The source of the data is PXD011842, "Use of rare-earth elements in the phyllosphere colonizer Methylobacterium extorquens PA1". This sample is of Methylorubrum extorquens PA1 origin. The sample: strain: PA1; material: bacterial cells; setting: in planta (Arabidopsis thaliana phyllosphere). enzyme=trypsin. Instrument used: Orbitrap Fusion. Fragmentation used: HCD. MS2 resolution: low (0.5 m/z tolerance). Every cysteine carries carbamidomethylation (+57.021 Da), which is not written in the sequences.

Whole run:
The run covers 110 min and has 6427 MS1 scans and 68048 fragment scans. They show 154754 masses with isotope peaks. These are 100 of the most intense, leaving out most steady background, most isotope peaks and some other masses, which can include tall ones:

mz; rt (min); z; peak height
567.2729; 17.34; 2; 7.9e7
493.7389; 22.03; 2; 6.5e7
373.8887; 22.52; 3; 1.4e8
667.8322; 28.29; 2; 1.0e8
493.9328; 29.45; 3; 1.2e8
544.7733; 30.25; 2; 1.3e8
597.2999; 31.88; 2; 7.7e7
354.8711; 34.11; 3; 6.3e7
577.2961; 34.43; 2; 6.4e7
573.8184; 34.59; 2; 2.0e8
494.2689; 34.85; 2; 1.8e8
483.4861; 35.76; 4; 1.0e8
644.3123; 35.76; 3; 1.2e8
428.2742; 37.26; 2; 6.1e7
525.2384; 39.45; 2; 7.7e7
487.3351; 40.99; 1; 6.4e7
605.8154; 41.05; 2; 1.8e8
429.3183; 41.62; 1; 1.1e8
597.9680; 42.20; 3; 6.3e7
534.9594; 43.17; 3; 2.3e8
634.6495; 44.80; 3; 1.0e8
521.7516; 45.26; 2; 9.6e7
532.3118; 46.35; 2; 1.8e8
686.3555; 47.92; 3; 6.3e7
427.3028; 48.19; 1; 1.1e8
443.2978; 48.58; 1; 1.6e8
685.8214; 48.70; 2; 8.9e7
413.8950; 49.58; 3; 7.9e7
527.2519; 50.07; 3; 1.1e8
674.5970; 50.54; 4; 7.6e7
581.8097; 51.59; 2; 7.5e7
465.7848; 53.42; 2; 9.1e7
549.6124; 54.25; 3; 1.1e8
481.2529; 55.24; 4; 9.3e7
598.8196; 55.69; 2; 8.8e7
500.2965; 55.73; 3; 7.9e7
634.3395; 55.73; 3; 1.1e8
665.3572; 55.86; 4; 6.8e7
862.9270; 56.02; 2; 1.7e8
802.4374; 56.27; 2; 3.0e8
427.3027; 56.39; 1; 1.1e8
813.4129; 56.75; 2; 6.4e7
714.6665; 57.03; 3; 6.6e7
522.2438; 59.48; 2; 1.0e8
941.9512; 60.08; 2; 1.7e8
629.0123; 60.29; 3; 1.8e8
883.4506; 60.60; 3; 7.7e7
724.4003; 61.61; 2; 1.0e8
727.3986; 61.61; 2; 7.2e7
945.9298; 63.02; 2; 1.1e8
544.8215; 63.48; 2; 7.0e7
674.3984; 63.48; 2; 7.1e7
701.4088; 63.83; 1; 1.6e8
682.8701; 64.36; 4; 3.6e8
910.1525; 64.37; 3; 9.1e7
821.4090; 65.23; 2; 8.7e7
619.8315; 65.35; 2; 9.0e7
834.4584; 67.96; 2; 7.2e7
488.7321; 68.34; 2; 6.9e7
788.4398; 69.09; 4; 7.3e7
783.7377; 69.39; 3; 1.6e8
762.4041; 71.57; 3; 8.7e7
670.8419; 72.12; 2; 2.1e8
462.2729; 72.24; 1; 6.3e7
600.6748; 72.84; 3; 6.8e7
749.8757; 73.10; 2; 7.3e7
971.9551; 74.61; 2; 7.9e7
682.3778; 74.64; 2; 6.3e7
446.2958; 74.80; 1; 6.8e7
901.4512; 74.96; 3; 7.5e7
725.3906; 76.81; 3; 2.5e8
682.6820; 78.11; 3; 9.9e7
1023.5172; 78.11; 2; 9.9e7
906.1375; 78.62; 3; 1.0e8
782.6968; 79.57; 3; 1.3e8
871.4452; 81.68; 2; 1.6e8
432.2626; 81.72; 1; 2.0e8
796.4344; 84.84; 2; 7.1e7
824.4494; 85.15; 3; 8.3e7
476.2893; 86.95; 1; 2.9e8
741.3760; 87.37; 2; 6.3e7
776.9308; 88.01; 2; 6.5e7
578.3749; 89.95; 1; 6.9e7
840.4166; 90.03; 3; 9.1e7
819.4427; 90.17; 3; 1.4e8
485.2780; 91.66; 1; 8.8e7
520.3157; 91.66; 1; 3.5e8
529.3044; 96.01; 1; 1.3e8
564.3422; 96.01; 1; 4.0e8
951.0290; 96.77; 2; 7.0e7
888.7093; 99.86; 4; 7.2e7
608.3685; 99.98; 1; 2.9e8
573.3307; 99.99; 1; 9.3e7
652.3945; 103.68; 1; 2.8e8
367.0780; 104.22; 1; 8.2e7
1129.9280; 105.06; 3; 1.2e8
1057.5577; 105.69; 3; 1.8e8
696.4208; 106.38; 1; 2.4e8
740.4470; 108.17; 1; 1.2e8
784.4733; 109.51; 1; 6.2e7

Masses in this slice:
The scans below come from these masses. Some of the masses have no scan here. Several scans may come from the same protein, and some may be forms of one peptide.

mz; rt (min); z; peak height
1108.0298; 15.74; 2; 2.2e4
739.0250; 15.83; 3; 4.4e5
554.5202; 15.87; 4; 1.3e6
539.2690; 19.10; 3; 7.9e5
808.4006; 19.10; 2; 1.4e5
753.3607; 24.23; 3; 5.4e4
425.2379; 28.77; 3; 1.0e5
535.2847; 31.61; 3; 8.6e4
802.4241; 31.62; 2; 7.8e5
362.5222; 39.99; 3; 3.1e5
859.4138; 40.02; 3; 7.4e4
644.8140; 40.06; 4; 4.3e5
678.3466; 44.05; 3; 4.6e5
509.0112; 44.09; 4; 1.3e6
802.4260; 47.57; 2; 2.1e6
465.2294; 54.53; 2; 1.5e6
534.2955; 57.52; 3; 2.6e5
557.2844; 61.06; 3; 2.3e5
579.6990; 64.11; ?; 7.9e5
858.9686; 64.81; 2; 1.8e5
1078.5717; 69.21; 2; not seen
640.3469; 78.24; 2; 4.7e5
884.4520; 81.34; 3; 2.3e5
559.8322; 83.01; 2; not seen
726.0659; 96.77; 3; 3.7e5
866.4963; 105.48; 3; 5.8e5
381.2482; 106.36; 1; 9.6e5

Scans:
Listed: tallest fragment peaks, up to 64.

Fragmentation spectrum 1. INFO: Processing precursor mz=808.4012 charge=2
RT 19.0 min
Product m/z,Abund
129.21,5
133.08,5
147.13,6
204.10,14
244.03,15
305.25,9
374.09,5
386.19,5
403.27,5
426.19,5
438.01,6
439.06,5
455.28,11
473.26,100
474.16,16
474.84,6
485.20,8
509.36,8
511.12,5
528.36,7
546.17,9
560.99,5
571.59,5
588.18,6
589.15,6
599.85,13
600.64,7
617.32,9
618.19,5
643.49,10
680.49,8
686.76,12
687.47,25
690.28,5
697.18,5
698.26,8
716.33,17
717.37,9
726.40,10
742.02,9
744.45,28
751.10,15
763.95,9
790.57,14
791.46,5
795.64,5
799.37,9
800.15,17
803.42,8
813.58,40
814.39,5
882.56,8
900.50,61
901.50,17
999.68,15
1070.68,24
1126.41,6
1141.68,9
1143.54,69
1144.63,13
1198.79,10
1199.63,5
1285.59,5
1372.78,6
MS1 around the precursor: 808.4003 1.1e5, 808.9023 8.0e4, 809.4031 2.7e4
Rank 1: DQSSGAAVSPKDPATGK
Probability: 99%
Runners-up: none
Protein: Uncharacterized protein (KEC54_22050, A0A1P8QPY1, Methylorubrum extorquens)
Identified fragments: 147.13 y1 +K, 204.10 y2 +G, 305.25 y3 +T, 473.26 y5 +PA, 588.18 y6 +D, 813.58 y8 +PK, 900.50 y9 +S, 999.68 y10 +V, 1070.68 y11 +A, 1141.68 y12 +A, 1198.79 y13 +G, 599.85 y13^2+, 1285.59 y14 +S, 643.49 y14^2+, 1372.78 y15 +S, 686.76 y15^2+, 751.10 y16^2+ +Q, 244.03 b2 +DQ, 546.17 b6, 617.32 b7 +A, 803.42 b9 +VS, 1143.54 b12 +PKD, 129.21 y1-H2O, 455.28 y5-H2O, 795.64 y8-H2O, 742.02 y16-H2O^2+, 528.36 b6-H2O, 1126.41 b12-NH3, 698.26 b8-H2O or y7-H2O, 716.33 y7 or b8, 799.37 precursor-H2O^2+, 474.16 y5 iso1, 814.39 y8 iso1, 901.50 y9 iso1, 1144.63 b12 iso1, 1199.63 y13 iso1

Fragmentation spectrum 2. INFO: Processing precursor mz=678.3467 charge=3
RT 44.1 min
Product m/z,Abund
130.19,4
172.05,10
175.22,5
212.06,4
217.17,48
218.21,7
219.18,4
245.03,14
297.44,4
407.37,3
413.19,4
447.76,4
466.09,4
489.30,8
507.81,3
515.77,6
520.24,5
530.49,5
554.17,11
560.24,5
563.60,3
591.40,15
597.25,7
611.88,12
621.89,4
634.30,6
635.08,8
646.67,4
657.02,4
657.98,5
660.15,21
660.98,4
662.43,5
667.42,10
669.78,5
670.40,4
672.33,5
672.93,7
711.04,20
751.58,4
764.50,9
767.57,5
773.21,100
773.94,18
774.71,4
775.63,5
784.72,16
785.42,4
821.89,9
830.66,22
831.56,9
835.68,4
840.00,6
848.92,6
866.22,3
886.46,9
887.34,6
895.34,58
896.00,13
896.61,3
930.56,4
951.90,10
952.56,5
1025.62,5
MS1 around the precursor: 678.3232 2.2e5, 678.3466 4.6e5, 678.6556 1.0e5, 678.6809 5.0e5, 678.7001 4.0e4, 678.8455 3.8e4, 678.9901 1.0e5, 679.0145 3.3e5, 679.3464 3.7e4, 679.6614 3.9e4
Rank 1: MIEDPEHRPAGLQALAER
Probability: 99%
Runners-up: none
Protein: SHOCT domain-containing protein (TK0001_2605, A0A2N9APB2, Methylorubrum extorquens)
Identified fragments: 175.22 y1 +R, 1025.62 y10, 591.40 y11^2+ +R, 660.15 y12^2+ +H, 773.21 y14^2+ +PE, 830.66 y15^2+ +D, 554.17 y15^3+, 895.34 y16^2+ +E, 951.90 y17^2+ +I, 245.03 b2 +MI, 489.30 b4 +ED, 670.40 y6-NH3, 217.17 a2

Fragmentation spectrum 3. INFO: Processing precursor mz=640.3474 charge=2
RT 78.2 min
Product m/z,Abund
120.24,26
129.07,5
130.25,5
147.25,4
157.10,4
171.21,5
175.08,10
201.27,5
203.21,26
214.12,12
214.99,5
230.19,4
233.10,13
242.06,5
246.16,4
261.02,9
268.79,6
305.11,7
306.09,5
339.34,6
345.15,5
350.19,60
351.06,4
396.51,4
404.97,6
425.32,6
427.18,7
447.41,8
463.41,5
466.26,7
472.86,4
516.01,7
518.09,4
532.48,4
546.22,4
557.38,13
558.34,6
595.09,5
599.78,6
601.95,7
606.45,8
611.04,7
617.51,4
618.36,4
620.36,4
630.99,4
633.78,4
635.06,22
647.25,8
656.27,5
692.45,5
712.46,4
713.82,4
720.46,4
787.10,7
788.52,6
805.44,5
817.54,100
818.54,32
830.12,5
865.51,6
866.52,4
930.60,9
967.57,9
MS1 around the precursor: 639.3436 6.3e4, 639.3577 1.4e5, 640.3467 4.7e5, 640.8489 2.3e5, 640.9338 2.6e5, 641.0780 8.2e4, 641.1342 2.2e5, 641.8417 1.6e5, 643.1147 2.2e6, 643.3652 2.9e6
Rank 1: MAFLPYPTALR
Probability: 99%
Runners-up: none
Protein: PAS domain-containing protein (BK022_19730, A0A1S1NXA1, Methylorubrum extorquens)
Identified fragments: 557.38 y5, 720.46 y6 +Y, 817.54 y7 +P, 930.60 y8 +L, 203.21 b2 +MA, 350.19 b3 +F, 463.41 b4 +L, 175.08 a2 or y1, 120.24 imm. F, 351.06 b3 iso1, 558.34 y5 iso1, 818.54 y7 iso1

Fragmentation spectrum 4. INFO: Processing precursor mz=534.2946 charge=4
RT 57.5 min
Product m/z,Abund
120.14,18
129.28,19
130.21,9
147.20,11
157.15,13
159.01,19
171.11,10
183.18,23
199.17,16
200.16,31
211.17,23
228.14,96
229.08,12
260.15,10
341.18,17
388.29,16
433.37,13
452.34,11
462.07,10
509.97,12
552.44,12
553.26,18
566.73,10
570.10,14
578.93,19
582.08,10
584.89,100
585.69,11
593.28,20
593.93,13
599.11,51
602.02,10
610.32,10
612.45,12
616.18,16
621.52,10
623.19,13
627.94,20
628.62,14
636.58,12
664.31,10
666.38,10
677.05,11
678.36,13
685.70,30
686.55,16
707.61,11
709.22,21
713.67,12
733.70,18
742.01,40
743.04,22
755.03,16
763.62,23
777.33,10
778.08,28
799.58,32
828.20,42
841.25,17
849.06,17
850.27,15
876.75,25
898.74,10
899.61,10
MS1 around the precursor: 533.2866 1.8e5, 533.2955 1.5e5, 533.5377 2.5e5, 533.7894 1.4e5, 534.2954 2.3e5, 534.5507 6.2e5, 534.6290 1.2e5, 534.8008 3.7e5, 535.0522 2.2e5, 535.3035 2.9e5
Rank 1: unknown

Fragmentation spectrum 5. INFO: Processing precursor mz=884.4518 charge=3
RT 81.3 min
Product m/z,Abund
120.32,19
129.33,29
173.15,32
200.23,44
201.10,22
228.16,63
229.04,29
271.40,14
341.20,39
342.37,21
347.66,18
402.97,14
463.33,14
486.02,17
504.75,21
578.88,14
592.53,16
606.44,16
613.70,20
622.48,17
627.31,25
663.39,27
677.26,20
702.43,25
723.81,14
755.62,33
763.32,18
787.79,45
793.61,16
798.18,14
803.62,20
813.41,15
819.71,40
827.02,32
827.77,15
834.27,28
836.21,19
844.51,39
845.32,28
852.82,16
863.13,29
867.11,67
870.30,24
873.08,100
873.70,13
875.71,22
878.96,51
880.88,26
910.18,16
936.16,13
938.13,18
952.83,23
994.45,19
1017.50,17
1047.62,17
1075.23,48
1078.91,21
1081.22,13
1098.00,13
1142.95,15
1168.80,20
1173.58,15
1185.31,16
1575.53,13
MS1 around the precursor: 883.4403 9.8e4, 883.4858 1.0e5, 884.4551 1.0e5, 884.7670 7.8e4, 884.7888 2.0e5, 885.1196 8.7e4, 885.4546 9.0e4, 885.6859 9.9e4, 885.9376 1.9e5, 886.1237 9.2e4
Rank 1: [Carbamyl]-LALYDTGDRLVTGVSQQQGGSSSLR
Probability: 40%
Runners-up: none of these (60%)
Protein: SHOCT domain-containing protein (TK0001_2605, A0A2N9APB2, Methylorubrum extorquens), if the peptide is right
Identified fragments: 606.44 y6, 663.39 y7 +G, 1047.62 y10 +QQQ, 880.88 y17^2+, 938.13 y18^2+ +D, 1017.50 y20^2+ +TG, 228.16 b2 +[Carbamyl]-LA, 341.20 b3 +L, 867.11 b16^2+, 702.43 b6-H2O, 1173.58 b23-H2O^2+, 200.23 a2

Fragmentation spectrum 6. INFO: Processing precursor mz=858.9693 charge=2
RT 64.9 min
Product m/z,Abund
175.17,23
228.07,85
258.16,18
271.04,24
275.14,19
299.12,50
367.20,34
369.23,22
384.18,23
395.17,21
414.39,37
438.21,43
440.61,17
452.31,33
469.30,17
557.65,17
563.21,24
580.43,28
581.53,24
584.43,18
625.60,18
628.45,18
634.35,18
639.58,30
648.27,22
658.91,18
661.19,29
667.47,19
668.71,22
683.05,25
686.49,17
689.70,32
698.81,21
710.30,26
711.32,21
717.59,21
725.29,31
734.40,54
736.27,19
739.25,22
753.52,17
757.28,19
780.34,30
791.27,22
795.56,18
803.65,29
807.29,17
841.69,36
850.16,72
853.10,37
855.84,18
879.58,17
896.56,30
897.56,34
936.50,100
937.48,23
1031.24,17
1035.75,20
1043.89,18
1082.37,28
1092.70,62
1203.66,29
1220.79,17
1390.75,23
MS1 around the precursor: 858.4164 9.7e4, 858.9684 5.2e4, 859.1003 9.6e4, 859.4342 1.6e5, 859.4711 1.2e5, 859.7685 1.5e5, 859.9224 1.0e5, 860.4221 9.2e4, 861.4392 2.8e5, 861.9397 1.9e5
Rank 1: LNVGLQGVGVAEAAYQK
Probability: 99%
Runners-up: none
Protein: 3-methylmercaptopropionyl-CoA dehydrogenase (KEC54_23040, A0AAX3WFE2, Methylorubrum extorquens)
Identified fragments: 275.14 y2 +QK, 438.21 y3 +Y, 580.43 y5 +AA, 780.34 y7 +AE, 879.58 y8 +V, 936.50 y9 +G, 1035.75 y10 +V, 1092.70 y11 +G, 1220.79 y12 +Q, 667.47 y13^2+ +L, 1390.75 y14 +G, 228.07 b2 +LN, 384.18 b4 +VG, 625.60 b6 +LQ, 258.16 y2-NH3, 563.21 y5-NH3, 1203.66 y12-NH3, 367.20 b4-NH3, 299.12 a3, 469.30 a5, 850.16 precursor-H2O^2+

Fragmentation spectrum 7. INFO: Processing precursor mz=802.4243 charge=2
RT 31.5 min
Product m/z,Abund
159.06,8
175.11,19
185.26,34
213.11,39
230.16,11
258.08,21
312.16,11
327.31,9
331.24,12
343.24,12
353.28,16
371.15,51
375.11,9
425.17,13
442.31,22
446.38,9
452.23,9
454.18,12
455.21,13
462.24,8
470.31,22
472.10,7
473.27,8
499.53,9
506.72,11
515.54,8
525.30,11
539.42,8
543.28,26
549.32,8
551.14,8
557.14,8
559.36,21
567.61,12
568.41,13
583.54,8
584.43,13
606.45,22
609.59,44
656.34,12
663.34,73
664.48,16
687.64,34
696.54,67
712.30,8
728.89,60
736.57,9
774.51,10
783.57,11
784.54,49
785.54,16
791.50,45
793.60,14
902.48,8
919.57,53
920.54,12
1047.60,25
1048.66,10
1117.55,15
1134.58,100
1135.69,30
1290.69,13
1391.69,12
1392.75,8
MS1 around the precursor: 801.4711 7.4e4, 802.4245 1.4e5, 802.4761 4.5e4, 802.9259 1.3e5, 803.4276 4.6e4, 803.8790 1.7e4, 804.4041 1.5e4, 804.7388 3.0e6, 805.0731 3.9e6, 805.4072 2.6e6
Rank 1: LVTGVSQQQGGSSSLR
Probability: 99%
Runners-up: none
Protein: SHOCT domain-containing protein (TK0001_2605, A0A2N9APB2, Methylorubrum extorquens)
Identified fragments: 175.11 y1 +R, 375.11 y3 +SL, 462.24 y4 +S, 549.32 y5 +S, 606.45 y6 +G, 663.34 y7 +G, 791.50 y8 +Q, 919.57 y9 +Q, 1047.60 y10 +Q, 1134.58 y11 +S, 1290.69 y13 +GV, 1391.69 y14 +T, 696.54 y14^2+, 213.11 b2 +LV, 371.15 b4 +TG, 470.31 b5 +V, 557.14 b6 +S, 902.48 y9-NH3, 515.54 y10-H2O^2+, 1117.55 y11-NH3, 353.28 b4-H2O, 452.23 b5-H2O, 539.42 b6-H2O, 185.26 a2, 343.24 a4, 442.31 a5, 793.60 precursor-H2O^2+, 664.48 y7 iso1, 920.54 y9 iso1, 1048.66 y10 iso1, 1135.69 y11 iso1, 1392.75 y14 iso1

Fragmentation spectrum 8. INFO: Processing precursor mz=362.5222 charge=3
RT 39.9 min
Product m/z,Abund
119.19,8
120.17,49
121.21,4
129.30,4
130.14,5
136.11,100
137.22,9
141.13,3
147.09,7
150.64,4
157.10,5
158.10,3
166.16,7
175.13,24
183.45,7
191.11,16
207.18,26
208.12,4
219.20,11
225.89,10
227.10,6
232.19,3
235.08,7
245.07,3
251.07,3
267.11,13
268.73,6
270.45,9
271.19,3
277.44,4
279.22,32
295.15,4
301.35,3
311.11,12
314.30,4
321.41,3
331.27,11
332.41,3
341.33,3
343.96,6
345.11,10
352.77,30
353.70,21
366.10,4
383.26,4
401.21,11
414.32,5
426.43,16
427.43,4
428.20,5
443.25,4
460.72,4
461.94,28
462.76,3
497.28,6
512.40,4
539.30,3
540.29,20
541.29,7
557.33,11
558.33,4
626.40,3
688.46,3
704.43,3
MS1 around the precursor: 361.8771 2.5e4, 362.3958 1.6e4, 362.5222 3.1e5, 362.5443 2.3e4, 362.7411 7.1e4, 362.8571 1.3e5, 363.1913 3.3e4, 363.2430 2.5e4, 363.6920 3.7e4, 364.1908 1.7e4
Rank 1: YAFFPERR
Probability: 99%
Runners-up: none
Protein: SHOCT domain-containing protein (TK0001_2605, A0A2N9APB2, Methylorubrum extorquens)
Identified fragments: 175.13 y1 +R, 331.27 y2 +R, 557.33 y4 +PE, 279.22 y4^2+, 704.43 y5 +F, 352.77 y5^2+, 426.43 y6^2+ +F, 461.94 y7^2+ +A, 235.08 b2 +YA, 626.40 b5 +FFP, 540.29 y4-NH3, 207.18 a2, 120.17 imm. F, 136.11 imm. Y, 541.29 y4-NH3 iso1, 558.33 y4 iso1

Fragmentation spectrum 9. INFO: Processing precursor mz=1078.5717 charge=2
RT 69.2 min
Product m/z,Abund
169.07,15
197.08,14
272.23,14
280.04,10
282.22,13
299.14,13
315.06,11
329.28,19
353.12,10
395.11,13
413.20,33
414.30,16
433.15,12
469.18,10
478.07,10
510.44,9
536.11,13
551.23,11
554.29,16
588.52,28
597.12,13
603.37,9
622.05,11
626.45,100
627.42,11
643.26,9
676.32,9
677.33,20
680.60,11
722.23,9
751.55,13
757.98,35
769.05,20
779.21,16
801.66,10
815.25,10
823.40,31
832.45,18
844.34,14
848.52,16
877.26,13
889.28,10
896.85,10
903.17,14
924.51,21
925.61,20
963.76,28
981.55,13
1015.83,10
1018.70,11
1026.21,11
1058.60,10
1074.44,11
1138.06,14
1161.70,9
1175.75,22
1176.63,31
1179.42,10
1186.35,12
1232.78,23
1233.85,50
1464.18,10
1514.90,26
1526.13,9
Rank 1: TEPVTDPALGPPGAAGVPLSPGR
Probability: 90%
Runners-up: none
Protein: peptidoglycan lytic exotransglycosylase (KEC54_08985, A0AAX3WJG1, Methylorubrum extorquens)
Identified fragments: 329.28 y3 +PGR, 626.45 y6 +PLS, 1175.75 y13, 588.52 y13^2+, 1232.78 y14 +G, 815.25 y18^2+, 643.26 b6, 924.51 b9 +PAL, 981.55 b10 or y11, 627.42 y6 iso1

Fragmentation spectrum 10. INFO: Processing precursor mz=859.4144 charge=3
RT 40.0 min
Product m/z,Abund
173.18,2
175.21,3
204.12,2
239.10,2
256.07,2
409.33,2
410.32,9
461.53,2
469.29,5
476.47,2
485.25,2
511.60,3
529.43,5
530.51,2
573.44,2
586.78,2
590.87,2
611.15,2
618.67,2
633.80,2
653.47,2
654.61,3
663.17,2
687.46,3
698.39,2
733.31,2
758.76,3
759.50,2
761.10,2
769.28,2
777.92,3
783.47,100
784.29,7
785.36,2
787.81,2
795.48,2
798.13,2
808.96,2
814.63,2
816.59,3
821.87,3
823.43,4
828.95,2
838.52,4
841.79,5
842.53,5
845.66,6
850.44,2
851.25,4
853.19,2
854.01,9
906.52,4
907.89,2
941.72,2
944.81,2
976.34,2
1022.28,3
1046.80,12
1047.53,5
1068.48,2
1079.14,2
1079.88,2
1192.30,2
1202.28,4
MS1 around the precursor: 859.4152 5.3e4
Rank 1: GGDVRPIVQEQAAFSSDREQACR
Probability: 90%
Runners-up: none
Protein: Uncharacterized protein (KEC54_16480, A0AAX3WAP3, Methylorubrum extorquens)
Identified fragments: 175.21 y1 +R, 410.32 y6^2+, 1046.80 y18^2+, 783.47 y20^3+ +VR, 1022.28 b19^2+

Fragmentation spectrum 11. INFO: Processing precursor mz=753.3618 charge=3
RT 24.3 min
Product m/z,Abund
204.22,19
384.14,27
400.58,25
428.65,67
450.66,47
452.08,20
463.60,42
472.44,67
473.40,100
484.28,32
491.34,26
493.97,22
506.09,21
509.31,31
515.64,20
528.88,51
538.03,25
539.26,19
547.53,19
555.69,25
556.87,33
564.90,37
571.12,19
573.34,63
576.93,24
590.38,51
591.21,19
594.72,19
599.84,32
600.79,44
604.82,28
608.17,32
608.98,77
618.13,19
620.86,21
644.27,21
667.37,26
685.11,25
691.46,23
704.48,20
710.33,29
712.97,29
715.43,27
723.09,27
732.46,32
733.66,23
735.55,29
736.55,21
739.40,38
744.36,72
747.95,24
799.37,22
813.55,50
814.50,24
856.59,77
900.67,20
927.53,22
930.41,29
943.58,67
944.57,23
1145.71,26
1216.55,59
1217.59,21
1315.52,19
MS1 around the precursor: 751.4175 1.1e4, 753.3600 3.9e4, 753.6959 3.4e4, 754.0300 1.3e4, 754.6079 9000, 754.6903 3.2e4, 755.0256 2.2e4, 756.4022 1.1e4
Rank 1: ADEQRDQSSGAAVSPK[Carbamyl]DPATGK
Probability: 85%
Runners-up: none of these (15%)
Protein: Uncharacterized protein (KEC54_22050, A0A1P8QPY1, Methylorubrum extorquens)
Identified fragments: 204.22 y2 +GK, 473.40 y5 +PAT, 856.59 y8 +PK[Carbamyl]D, 943.58 y9 +S, 472.44 y9^2+, 515.64 y16^3+, 691.46 y20^3+, 715.43 b6, 930.41 b8 +QS, 509.31 b9^2+ +S, 538.03 b10^2+ +G, 1145.71 b11 +A, 573.34 b11^2+, 1216.55 b12 +A, 608.98 b12^2+, 1315.52 b13 +V, 944.57 y9 iso1, 1217.59 b12 iso1

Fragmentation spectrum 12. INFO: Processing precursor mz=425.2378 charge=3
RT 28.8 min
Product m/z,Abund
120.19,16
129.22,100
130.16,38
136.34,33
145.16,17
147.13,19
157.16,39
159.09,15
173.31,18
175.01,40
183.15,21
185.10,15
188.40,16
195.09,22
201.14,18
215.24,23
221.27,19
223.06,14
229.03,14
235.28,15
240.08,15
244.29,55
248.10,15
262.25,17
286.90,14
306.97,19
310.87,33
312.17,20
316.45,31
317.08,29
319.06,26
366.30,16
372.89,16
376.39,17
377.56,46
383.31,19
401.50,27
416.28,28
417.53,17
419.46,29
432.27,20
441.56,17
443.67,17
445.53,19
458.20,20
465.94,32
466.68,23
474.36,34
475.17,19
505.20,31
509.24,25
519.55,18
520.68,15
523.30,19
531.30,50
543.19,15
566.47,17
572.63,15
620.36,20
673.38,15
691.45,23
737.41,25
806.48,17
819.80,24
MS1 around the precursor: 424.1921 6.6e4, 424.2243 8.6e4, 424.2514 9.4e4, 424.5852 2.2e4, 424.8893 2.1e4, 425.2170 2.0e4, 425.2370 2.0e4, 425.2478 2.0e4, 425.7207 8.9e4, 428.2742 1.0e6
Rank 1: unidentified

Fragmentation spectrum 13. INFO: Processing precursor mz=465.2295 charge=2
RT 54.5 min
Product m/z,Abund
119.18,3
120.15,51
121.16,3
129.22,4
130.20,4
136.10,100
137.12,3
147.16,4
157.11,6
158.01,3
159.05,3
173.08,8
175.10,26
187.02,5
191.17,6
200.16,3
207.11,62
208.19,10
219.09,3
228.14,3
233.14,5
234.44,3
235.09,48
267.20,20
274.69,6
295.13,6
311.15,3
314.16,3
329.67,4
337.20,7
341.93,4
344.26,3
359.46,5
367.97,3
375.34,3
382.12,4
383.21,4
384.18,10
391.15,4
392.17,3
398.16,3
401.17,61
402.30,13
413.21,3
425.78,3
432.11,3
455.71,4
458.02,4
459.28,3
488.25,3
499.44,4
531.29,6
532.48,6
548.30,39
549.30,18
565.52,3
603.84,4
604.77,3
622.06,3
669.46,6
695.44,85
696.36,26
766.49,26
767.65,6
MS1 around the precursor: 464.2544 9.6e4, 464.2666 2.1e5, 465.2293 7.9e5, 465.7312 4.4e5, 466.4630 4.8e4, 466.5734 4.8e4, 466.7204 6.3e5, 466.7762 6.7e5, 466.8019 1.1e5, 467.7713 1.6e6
Relative to scan 8, the neutral mass is about 156.10 Da lighter. Shared peaks include that scan's b2 and y1. Moved by the same mass: that scan's y4 to 401.17 (y3 here), y5 to 548.30 (y4 here).
Rank 1: YAFFPER
Probability: 99%
Runners-up: none
Protein: SHOCT domain-containing protein (TK0001_2605, A0A2N9APB2, Methylorubrum extorquens)
Identified fragments: 175.10 y1 +R, 401.17 y3 +PE, 548.30 y4 +F, 695.44 y5 +F, 766.49 y6 +A, 235.09 b2 +YA, 382.12 b3 +F, 157.11 y1-H2O, 531.29 y4-NH3, 207.11 a2, 384.18 y3-NH3 or y6^2+, 120.15 imm. F, 402.30 y3 iso1, 549.30 y4 iso1, 696.36 y5 iso1, 767.65 y6 iso1

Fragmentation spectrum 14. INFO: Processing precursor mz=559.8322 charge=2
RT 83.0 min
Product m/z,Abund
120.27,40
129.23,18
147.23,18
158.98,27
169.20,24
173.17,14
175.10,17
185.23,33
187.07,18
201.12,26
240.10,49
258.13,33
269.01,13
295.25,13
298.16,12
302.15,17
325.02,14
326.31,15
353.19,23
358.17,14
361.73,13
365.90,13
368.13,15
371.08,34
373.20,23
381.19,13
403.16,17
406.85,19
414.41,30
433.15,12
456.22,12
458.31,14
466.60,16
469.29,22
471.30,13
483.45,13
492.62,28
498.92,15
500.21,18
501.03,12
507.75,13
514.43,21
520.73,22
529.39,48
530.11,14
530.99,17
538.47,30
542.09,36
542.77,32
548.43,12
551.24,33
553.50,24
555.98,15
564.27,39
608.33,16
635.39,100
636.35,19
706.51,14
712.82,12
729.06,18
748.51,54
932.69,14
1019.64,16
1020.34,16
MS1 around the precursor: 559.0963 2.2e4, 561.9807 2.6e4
Rank 1: VSALIAFLER
Probability: 99%
Runners-up: none
Protein: Transcriptional regulator, LysR family (TK0001_3762, A0A2N9ASL9, Methylorubrum extorquens)
Identified fragments: 175.10 y1 +R, 564.27 y4 +FLE, 635.39 y5 +A, 748.51 y6 +I, 932.69 y8 +AL, 1019.64 y9 +S, 187.07 b2 +VS, 258.13 b3 +A, 371.08 b4 +L, 240.10 b3-H2O, 353.19 b4-H2O, 551.24 precursor-H2O^2+, 120.27 imm. F, 636.35 y5 iso1

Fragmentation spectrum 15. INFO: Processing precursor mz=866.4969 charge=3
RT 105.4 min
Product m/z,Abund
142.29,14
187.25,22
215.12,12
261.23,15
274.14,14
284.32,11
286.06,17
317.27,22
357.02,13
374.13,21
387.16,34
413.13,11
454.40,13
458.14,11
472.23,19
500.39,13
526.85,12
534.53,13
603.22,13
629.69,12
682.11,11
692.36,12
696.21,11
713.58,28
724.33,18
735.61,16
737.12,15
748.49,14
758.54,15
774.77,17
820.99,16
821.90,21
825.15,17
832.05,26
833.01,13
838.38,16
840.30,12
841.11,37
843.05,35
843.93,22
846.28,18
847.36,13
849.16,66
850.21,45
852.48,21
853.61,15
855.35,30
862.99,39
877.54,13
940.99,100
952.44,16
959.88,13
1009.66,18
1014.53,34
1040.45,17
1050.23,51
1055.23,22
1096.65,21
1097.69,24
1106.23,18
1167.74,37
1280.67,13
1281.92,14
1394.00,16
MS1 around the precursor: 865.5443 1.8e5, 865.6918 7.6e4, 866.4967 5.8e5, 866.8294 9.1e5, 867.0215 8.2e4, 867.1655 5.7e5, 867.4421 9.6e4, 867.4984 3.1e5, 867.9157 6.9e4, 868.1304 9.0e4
Rank 1: LTDGLAFPYLLLLASGGHTQLVAVK
Probability: 99%
Runners-up: none
Protein: tRNA N6-adenosine threonylcarbamoyltransferase (tsaD, A9W0N8, Methylorubrum extorquens)
Identified fragments: 317.27 y3 +AVK, 758.54 y7, 1009.66 y10 +GGH, 1096.65 y11 +S, 1167.74 y12 +A, 1280.67 y13 +L, 1394.00 y14 +L, 940.99 y18^2+, 1014.53 y19^2+ +F, 1106.23 y21^2+ +LA, 215.12 b2 +LT, 387.16 b4 +DG, 500.39 b5 +L, 877.54 y8-H2O, 843.05 b17-H2O^2+, 187.25 a2

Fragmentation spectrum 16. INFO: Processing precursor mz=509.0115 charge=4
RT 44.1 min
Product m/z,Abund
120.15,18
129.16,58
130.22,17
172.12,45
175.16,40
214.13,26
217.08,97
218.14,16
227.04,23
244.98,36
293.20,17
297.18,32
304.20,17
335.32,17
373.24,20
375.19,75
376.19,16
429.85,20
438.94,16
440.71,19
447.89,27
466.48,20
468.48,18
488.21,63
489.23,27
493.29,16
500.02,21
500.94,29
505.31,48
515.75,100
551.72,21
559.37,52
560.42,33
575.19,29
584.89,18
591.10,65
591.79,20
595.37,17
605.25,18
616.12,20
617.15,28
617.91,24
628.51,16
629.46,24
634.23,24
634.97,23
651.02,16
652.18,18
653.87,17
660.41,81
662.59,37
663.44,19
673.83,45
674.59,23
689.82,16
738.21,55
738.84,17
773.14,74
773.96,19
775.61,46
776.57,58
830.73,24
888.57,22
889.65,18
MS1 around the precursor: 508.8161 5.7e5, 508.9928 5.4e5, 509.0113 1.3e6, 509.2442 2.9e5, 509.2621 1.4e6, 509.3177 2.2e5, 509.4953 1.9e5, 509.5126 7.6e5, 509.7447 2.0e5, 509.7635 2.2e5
The same neutral mass as scan 2, in a different charge state and at about the same time. Recurring here: scan 2's y1, y14^2+ and y15^2+.
Rank 1: MIEDPEHRPAGLQALAER
Probability: 99%
Runners-up: none
Protein: SHOCT domain-containing protein (TK0001_2605, A0A2N9APB2, Methylorubrum extorquens)
Identified fragments: 175.16 y1 +R, 304.20 y2 +E, 375.19 y3 +A, 488.21 y4 +L, 559.37 y5 +A, 773.14 y14^2+, 515.75 y14^3+, 830.73 y15^2+ +D, 673.83 b12^2+, 738.21 b13^2+ +Q, 217.08 a2, 376.19 y3 iso1

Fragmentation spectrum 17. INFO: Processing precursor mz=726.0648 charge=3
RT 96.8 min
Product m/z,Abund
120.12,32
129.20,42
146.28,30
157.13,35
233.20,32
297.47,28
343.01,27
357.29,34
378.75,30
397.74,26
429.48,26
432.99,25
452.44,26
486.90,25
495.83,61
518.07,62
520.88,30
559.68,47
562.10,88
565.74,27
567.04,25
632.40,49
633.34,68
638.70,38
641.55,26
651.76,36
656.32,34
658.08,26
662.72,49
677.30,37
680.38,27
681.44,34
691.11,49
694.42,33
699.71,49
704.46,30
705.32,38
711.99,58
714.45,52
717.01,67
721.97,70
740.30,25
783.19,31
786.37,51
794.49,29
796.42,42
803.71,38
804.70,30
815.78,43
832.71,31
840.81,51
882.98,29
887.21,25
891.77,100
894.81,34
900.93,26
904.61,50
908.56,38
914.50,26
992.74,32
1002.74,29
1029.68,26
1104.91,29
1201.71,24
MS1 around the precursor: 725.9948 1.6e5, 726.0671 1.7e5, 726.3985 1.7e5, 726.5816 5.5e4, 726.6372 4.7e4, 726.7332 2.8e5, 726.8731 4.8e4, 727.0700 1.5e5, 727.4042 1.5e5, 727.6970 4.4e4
Rank 1: LFGLVQGAACLATAGLASSAAVK
Probability: 90%
Runners-up: none
Protein: 3-methylmercaptopropionyl-CoA dehydrogenase (KEC54_23040, A0AAX3WFE2, Methylorubrum extorquens)
Identified fragments: 562.10 y6, 633.34 y7 +A, 786.37 b8, 565.74 b11^2+ +ACL, 1201.71 b12 +A, 651.76 b13^2+ +T, 894.81 b19^2+, 233.20 a2, 120.12 imm. F

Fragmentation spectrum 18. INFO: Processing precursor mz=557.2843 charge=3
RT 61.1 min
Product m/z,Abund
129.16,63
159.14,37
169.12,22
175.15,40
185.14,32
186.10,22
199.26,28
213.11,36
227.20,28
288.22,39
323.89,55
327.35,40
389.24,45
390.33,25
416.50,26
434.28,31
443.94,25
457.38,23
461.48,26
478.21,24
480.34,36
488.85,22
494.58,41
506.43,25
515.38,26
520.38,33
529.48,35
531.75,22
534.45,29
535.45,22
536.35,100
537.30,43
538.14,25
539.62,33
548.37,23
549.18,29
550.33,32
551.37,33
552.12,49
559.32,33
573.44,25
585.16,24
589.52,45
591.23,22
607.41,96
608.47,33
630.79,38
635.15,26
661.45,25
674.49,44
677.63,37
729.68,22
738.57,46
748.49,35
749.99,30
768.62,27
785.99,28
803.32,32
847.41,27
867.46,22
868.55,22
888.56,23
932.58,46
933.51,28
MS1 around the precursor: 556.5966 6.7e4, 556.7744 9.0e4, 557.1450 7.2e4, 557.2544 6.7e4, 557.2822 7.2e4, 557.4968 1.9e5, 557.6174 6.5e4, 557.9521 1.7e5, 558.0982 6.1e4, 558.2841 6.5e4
Rank 1: SYRAPVEEMAFTLR
Probability: 99%
Runners-up: none
Protein: 3-methylmercaptopropionyl-CoA dehydrogenase (KEC54_23040, A0AAX3WFE2, Methylorubrum extorquens)
Identified fragments: 175.15 y1 +R, 288.22 y2 +L, 389.24 y3 +T, 536.35 y4 +F, 607.41 y5 +A, 738.57 y6 +M, 867.46 y7 +E, 434.28 y7^2+, 548.37 y9^2+ +VE, 478.21 b4, 674.49 b6 +PV, 932.58 b8 +EE, 748.49 b13^2+, 551.37 precursor-H2O^3+, 537.30 y4 iso1, 608.47 y5 iso1, 933.51 b8 iso1

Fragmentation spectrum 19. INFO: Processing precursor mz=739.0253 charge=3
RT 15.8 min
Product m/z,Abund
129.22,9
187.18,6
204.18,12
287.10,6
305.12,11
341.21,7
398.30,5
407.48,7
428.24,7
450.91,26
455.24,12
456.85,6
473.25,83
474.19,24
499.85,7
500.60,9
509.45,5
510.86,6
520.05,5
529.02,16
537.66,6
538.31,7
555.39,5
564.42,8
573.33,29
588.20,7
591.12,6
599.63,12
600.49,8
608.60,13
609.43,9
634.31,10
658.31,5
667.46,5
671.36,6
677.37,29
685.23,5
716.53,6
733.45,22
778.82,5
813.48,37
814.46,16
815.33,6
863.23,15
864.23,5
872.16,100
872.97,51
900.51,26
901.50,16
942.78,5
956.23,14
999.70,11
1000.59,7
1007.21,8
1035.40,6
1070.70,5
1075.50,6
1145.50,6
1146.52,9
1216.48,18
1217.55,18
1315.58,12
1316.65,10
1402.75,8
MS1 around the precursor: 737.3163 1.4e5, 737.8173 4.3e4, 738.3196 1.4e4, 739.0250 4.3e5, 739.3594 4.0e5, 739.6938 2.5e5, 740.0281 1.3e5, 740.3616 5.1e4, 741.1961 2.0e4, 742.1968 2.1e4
Against scan 11, the neutral mass is about 43.01 Da lighter. Shared peaks include scan 11's b9^2+, b11, b11^2+, b12, b13, y2 and y5. Moved by the same mass, divided by the ion's charge: that scan's y8 to 813.48, y9 to 900.51, y9^2+ to 450.91, y20^3+ to 677.37.
Rank 1: ADEQRDQSSGAAVSPKDPATGK
Probability: 99%
Runners-up: none
Protein: Uncharacterized protein (KEC54_22050, A0A1P8QPY1, Methylorubrum extorquens)
Identified fragments: 204.18 y2 +GK, 305.12 y3 +T, 473.25 y5 +PA, 588.20 y6 +D, 716.53 y7 +K, 813.48 y8 +P, 407.48 y8^2+, 900.51 y9 +S, 450.91 y9^2+, 999.70 y10 +V, 1070.70 y11 +A, 677.37 y20^3+, 509.45 b9^2+, 1145.50 b11 +GA, 573.33 b11^2+, 1216.48 b12 +A, 1315.58 b13 +V, 658.31 b13^2+, 1402.75 b14 +S, 872.16 b17^2+ +PKD, 956.23 b19^2+ +PA, 287.10 y3-H2O, 455.24 y5-H2O, 564.42 b11-H2O^2+, 599.63 y13^2+ or b12-H2O^2+, 634.31 y19^3+ or y14-H2O^2+, 474.19 y5 iso1, 901.50 y9 iso1, 1000.59 y10 iso1, 1316.65 b13 iso1

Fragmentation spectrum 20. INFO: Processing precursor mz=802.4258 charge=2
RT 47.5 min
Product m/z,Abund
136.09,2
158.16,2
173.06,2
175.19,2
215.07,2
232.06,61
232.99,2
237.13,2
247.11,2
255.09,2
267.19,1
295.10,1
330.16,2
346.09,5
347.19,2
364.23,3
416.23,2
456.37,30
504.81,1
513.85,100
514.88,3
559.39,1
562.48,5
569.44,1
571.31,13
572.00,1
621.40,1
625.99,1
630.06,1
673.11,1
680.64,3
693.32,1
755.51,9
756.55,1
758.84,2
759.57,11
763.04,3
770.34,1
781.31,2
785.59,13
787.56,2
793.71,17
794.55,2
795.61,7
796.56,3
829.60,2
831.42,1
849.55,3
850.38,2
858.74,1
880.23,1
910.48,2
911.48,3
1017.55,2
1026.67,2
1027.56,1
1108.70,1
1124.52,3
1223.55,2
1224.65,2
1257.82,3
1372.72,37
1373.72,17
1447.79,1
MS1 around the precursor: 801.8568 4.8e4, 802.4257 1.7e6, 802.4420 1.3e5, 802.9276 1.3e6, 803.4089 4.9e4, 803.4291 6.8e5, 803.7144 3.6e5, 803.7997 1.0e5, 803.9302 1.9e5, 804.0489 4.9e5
Rank 1: unidentified

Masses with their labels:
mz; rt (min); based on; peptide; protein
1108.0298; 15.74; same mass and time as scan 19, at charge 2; ADEQRDQSSGAAVSPKDPATGK; Uncharacterized protein (A0A1P8QPY1)
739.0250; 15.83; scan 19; ADEQRDQSSGAAVSPKDPATGK; Uncharacterized protein (A0A1P8QPY1)
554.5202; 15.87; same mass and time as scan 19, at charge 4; ADEQRDQSSGAAVSPKDPATGK; Uncharacterized protein (A0A1P8QPY1)
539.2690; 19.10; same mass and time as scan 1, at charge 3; DQSSGAAVSPKDPATGK; Uncharacterized protein (A0A1P8QPY1)
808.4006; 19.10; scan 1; DQSSGAAVSPKDPATGK; Uncharacterized protein (A0A1P8QPY1)
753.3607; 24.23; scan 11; ADEQRDQSSGAAVSPK[Carbamyl]DPATGK; Uncharacterized protein (A0A1P8QPY1)
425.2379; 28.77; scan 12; unknown; -
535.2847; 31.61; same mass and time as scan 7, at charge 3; LVTGVSQQQGGSSSLR; SHOCT domain-containing protein (A0A2N9APB2)
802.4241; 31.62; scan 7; LVTGVSQQQGGSSSLR; SHOCT domain-containing protein (A0A2N9APB2)
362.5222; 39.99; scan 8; YAFFPERR; SHOCT domain-containing protein (A0A2N9APB2)
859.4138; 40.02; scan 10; GGDVRPIVQEQAAFSSDREQACR; Uncharacterized protein (A0AAX3WAP3)
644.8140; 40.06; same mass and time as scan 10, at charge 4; GGDVRPIVQEQAAFSSDREQACR; Uncharacterized protein (A0AAX3WAP3)
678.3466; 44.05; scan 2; MIEDPEHRPAGLQALAER; SHOCT domain-containing protein (A0A2N9APB2)
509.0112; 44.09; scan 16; MIEDPEHRPAGLQALAER; SHOCT domain-containing protein (A0A2N9APB2)
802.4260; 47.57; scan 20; unknown; -
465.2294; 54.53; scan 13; YAFFPER; SHOCT domain-containing protein (A0A2N9APB2)
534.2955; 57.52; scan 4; unknown; -
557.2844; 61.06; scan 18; SYRAPVEEMAFTLR; 3-methylmercaptopropionyl-CoA dehydrogenase (A0AAX3WFE2)
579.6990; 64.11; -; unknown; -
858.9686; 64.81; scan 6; LNVGLQGVGVAEAAYQK; 3-methylmercaptopropionyl-CoA dehydrogenase (A0AAX3WFE2)
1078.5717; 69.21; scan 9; TEPVTDPALGPPGAAGVPLSPGR; peptidoglycan lytic exotransglycosylase (A0AAX3WJG1)
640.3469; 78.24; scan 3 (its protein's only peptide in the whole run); MAFLPYPTALR; PAS domain-containing protein (A0A1S1NXA1) (rests on one peptide)
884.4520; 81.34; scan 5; [Carbamyl]-LALYDTGDRLVTGVSQQQGGSSSLR (only a guess); SHOCT domain-containing protein (A0A2N9APB2), if the peptide is right
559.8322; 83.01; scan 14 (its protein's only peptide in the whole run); VSALIAFLER; Transcriptional regulator, LysR family (A0A2N9ASL9) (rests on one peptide)
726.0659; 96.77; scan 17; LFGLVQGAACLATAGLASSAAVK; 3-methylmercaptopropionyl-CoA dehydrogenase (A0AAX3WFE2)
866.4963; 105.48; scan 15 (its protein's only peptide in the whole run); LTDGLAFPYLLLLASGGHTQLVAVK; tsaD (rests on one peptide)
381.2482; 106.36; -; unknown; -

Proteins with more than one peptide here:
- Scans 1, 11 and 19: 2 peptides of Uncharacterized protein (KEC54_22050, A0A1P8QPY1, Methylorubrum extorquens). These scans cover residues 2-23 of its 61 residues.
- Scans 2, 7, 8, 13 and 16: 4 peptides of SHOCT domain-containing protein (TK0001_2605, A0A2N9APB2, Methylorubrum extorquens). These scans cover residues 1-18, 118-125 and 144-159 of its 266 residues. Scan 5 may belong here too.
- Scans 6, 17 and 18: 3 peptides of 3-methylmercaptopropionyl-CoA dehydrogenase (KEC54_23040, A0AAX3WFE2, Methylorubrum extorquens). These scans cover residues 2-15, 292-308 and 516-538 of its 587 residues.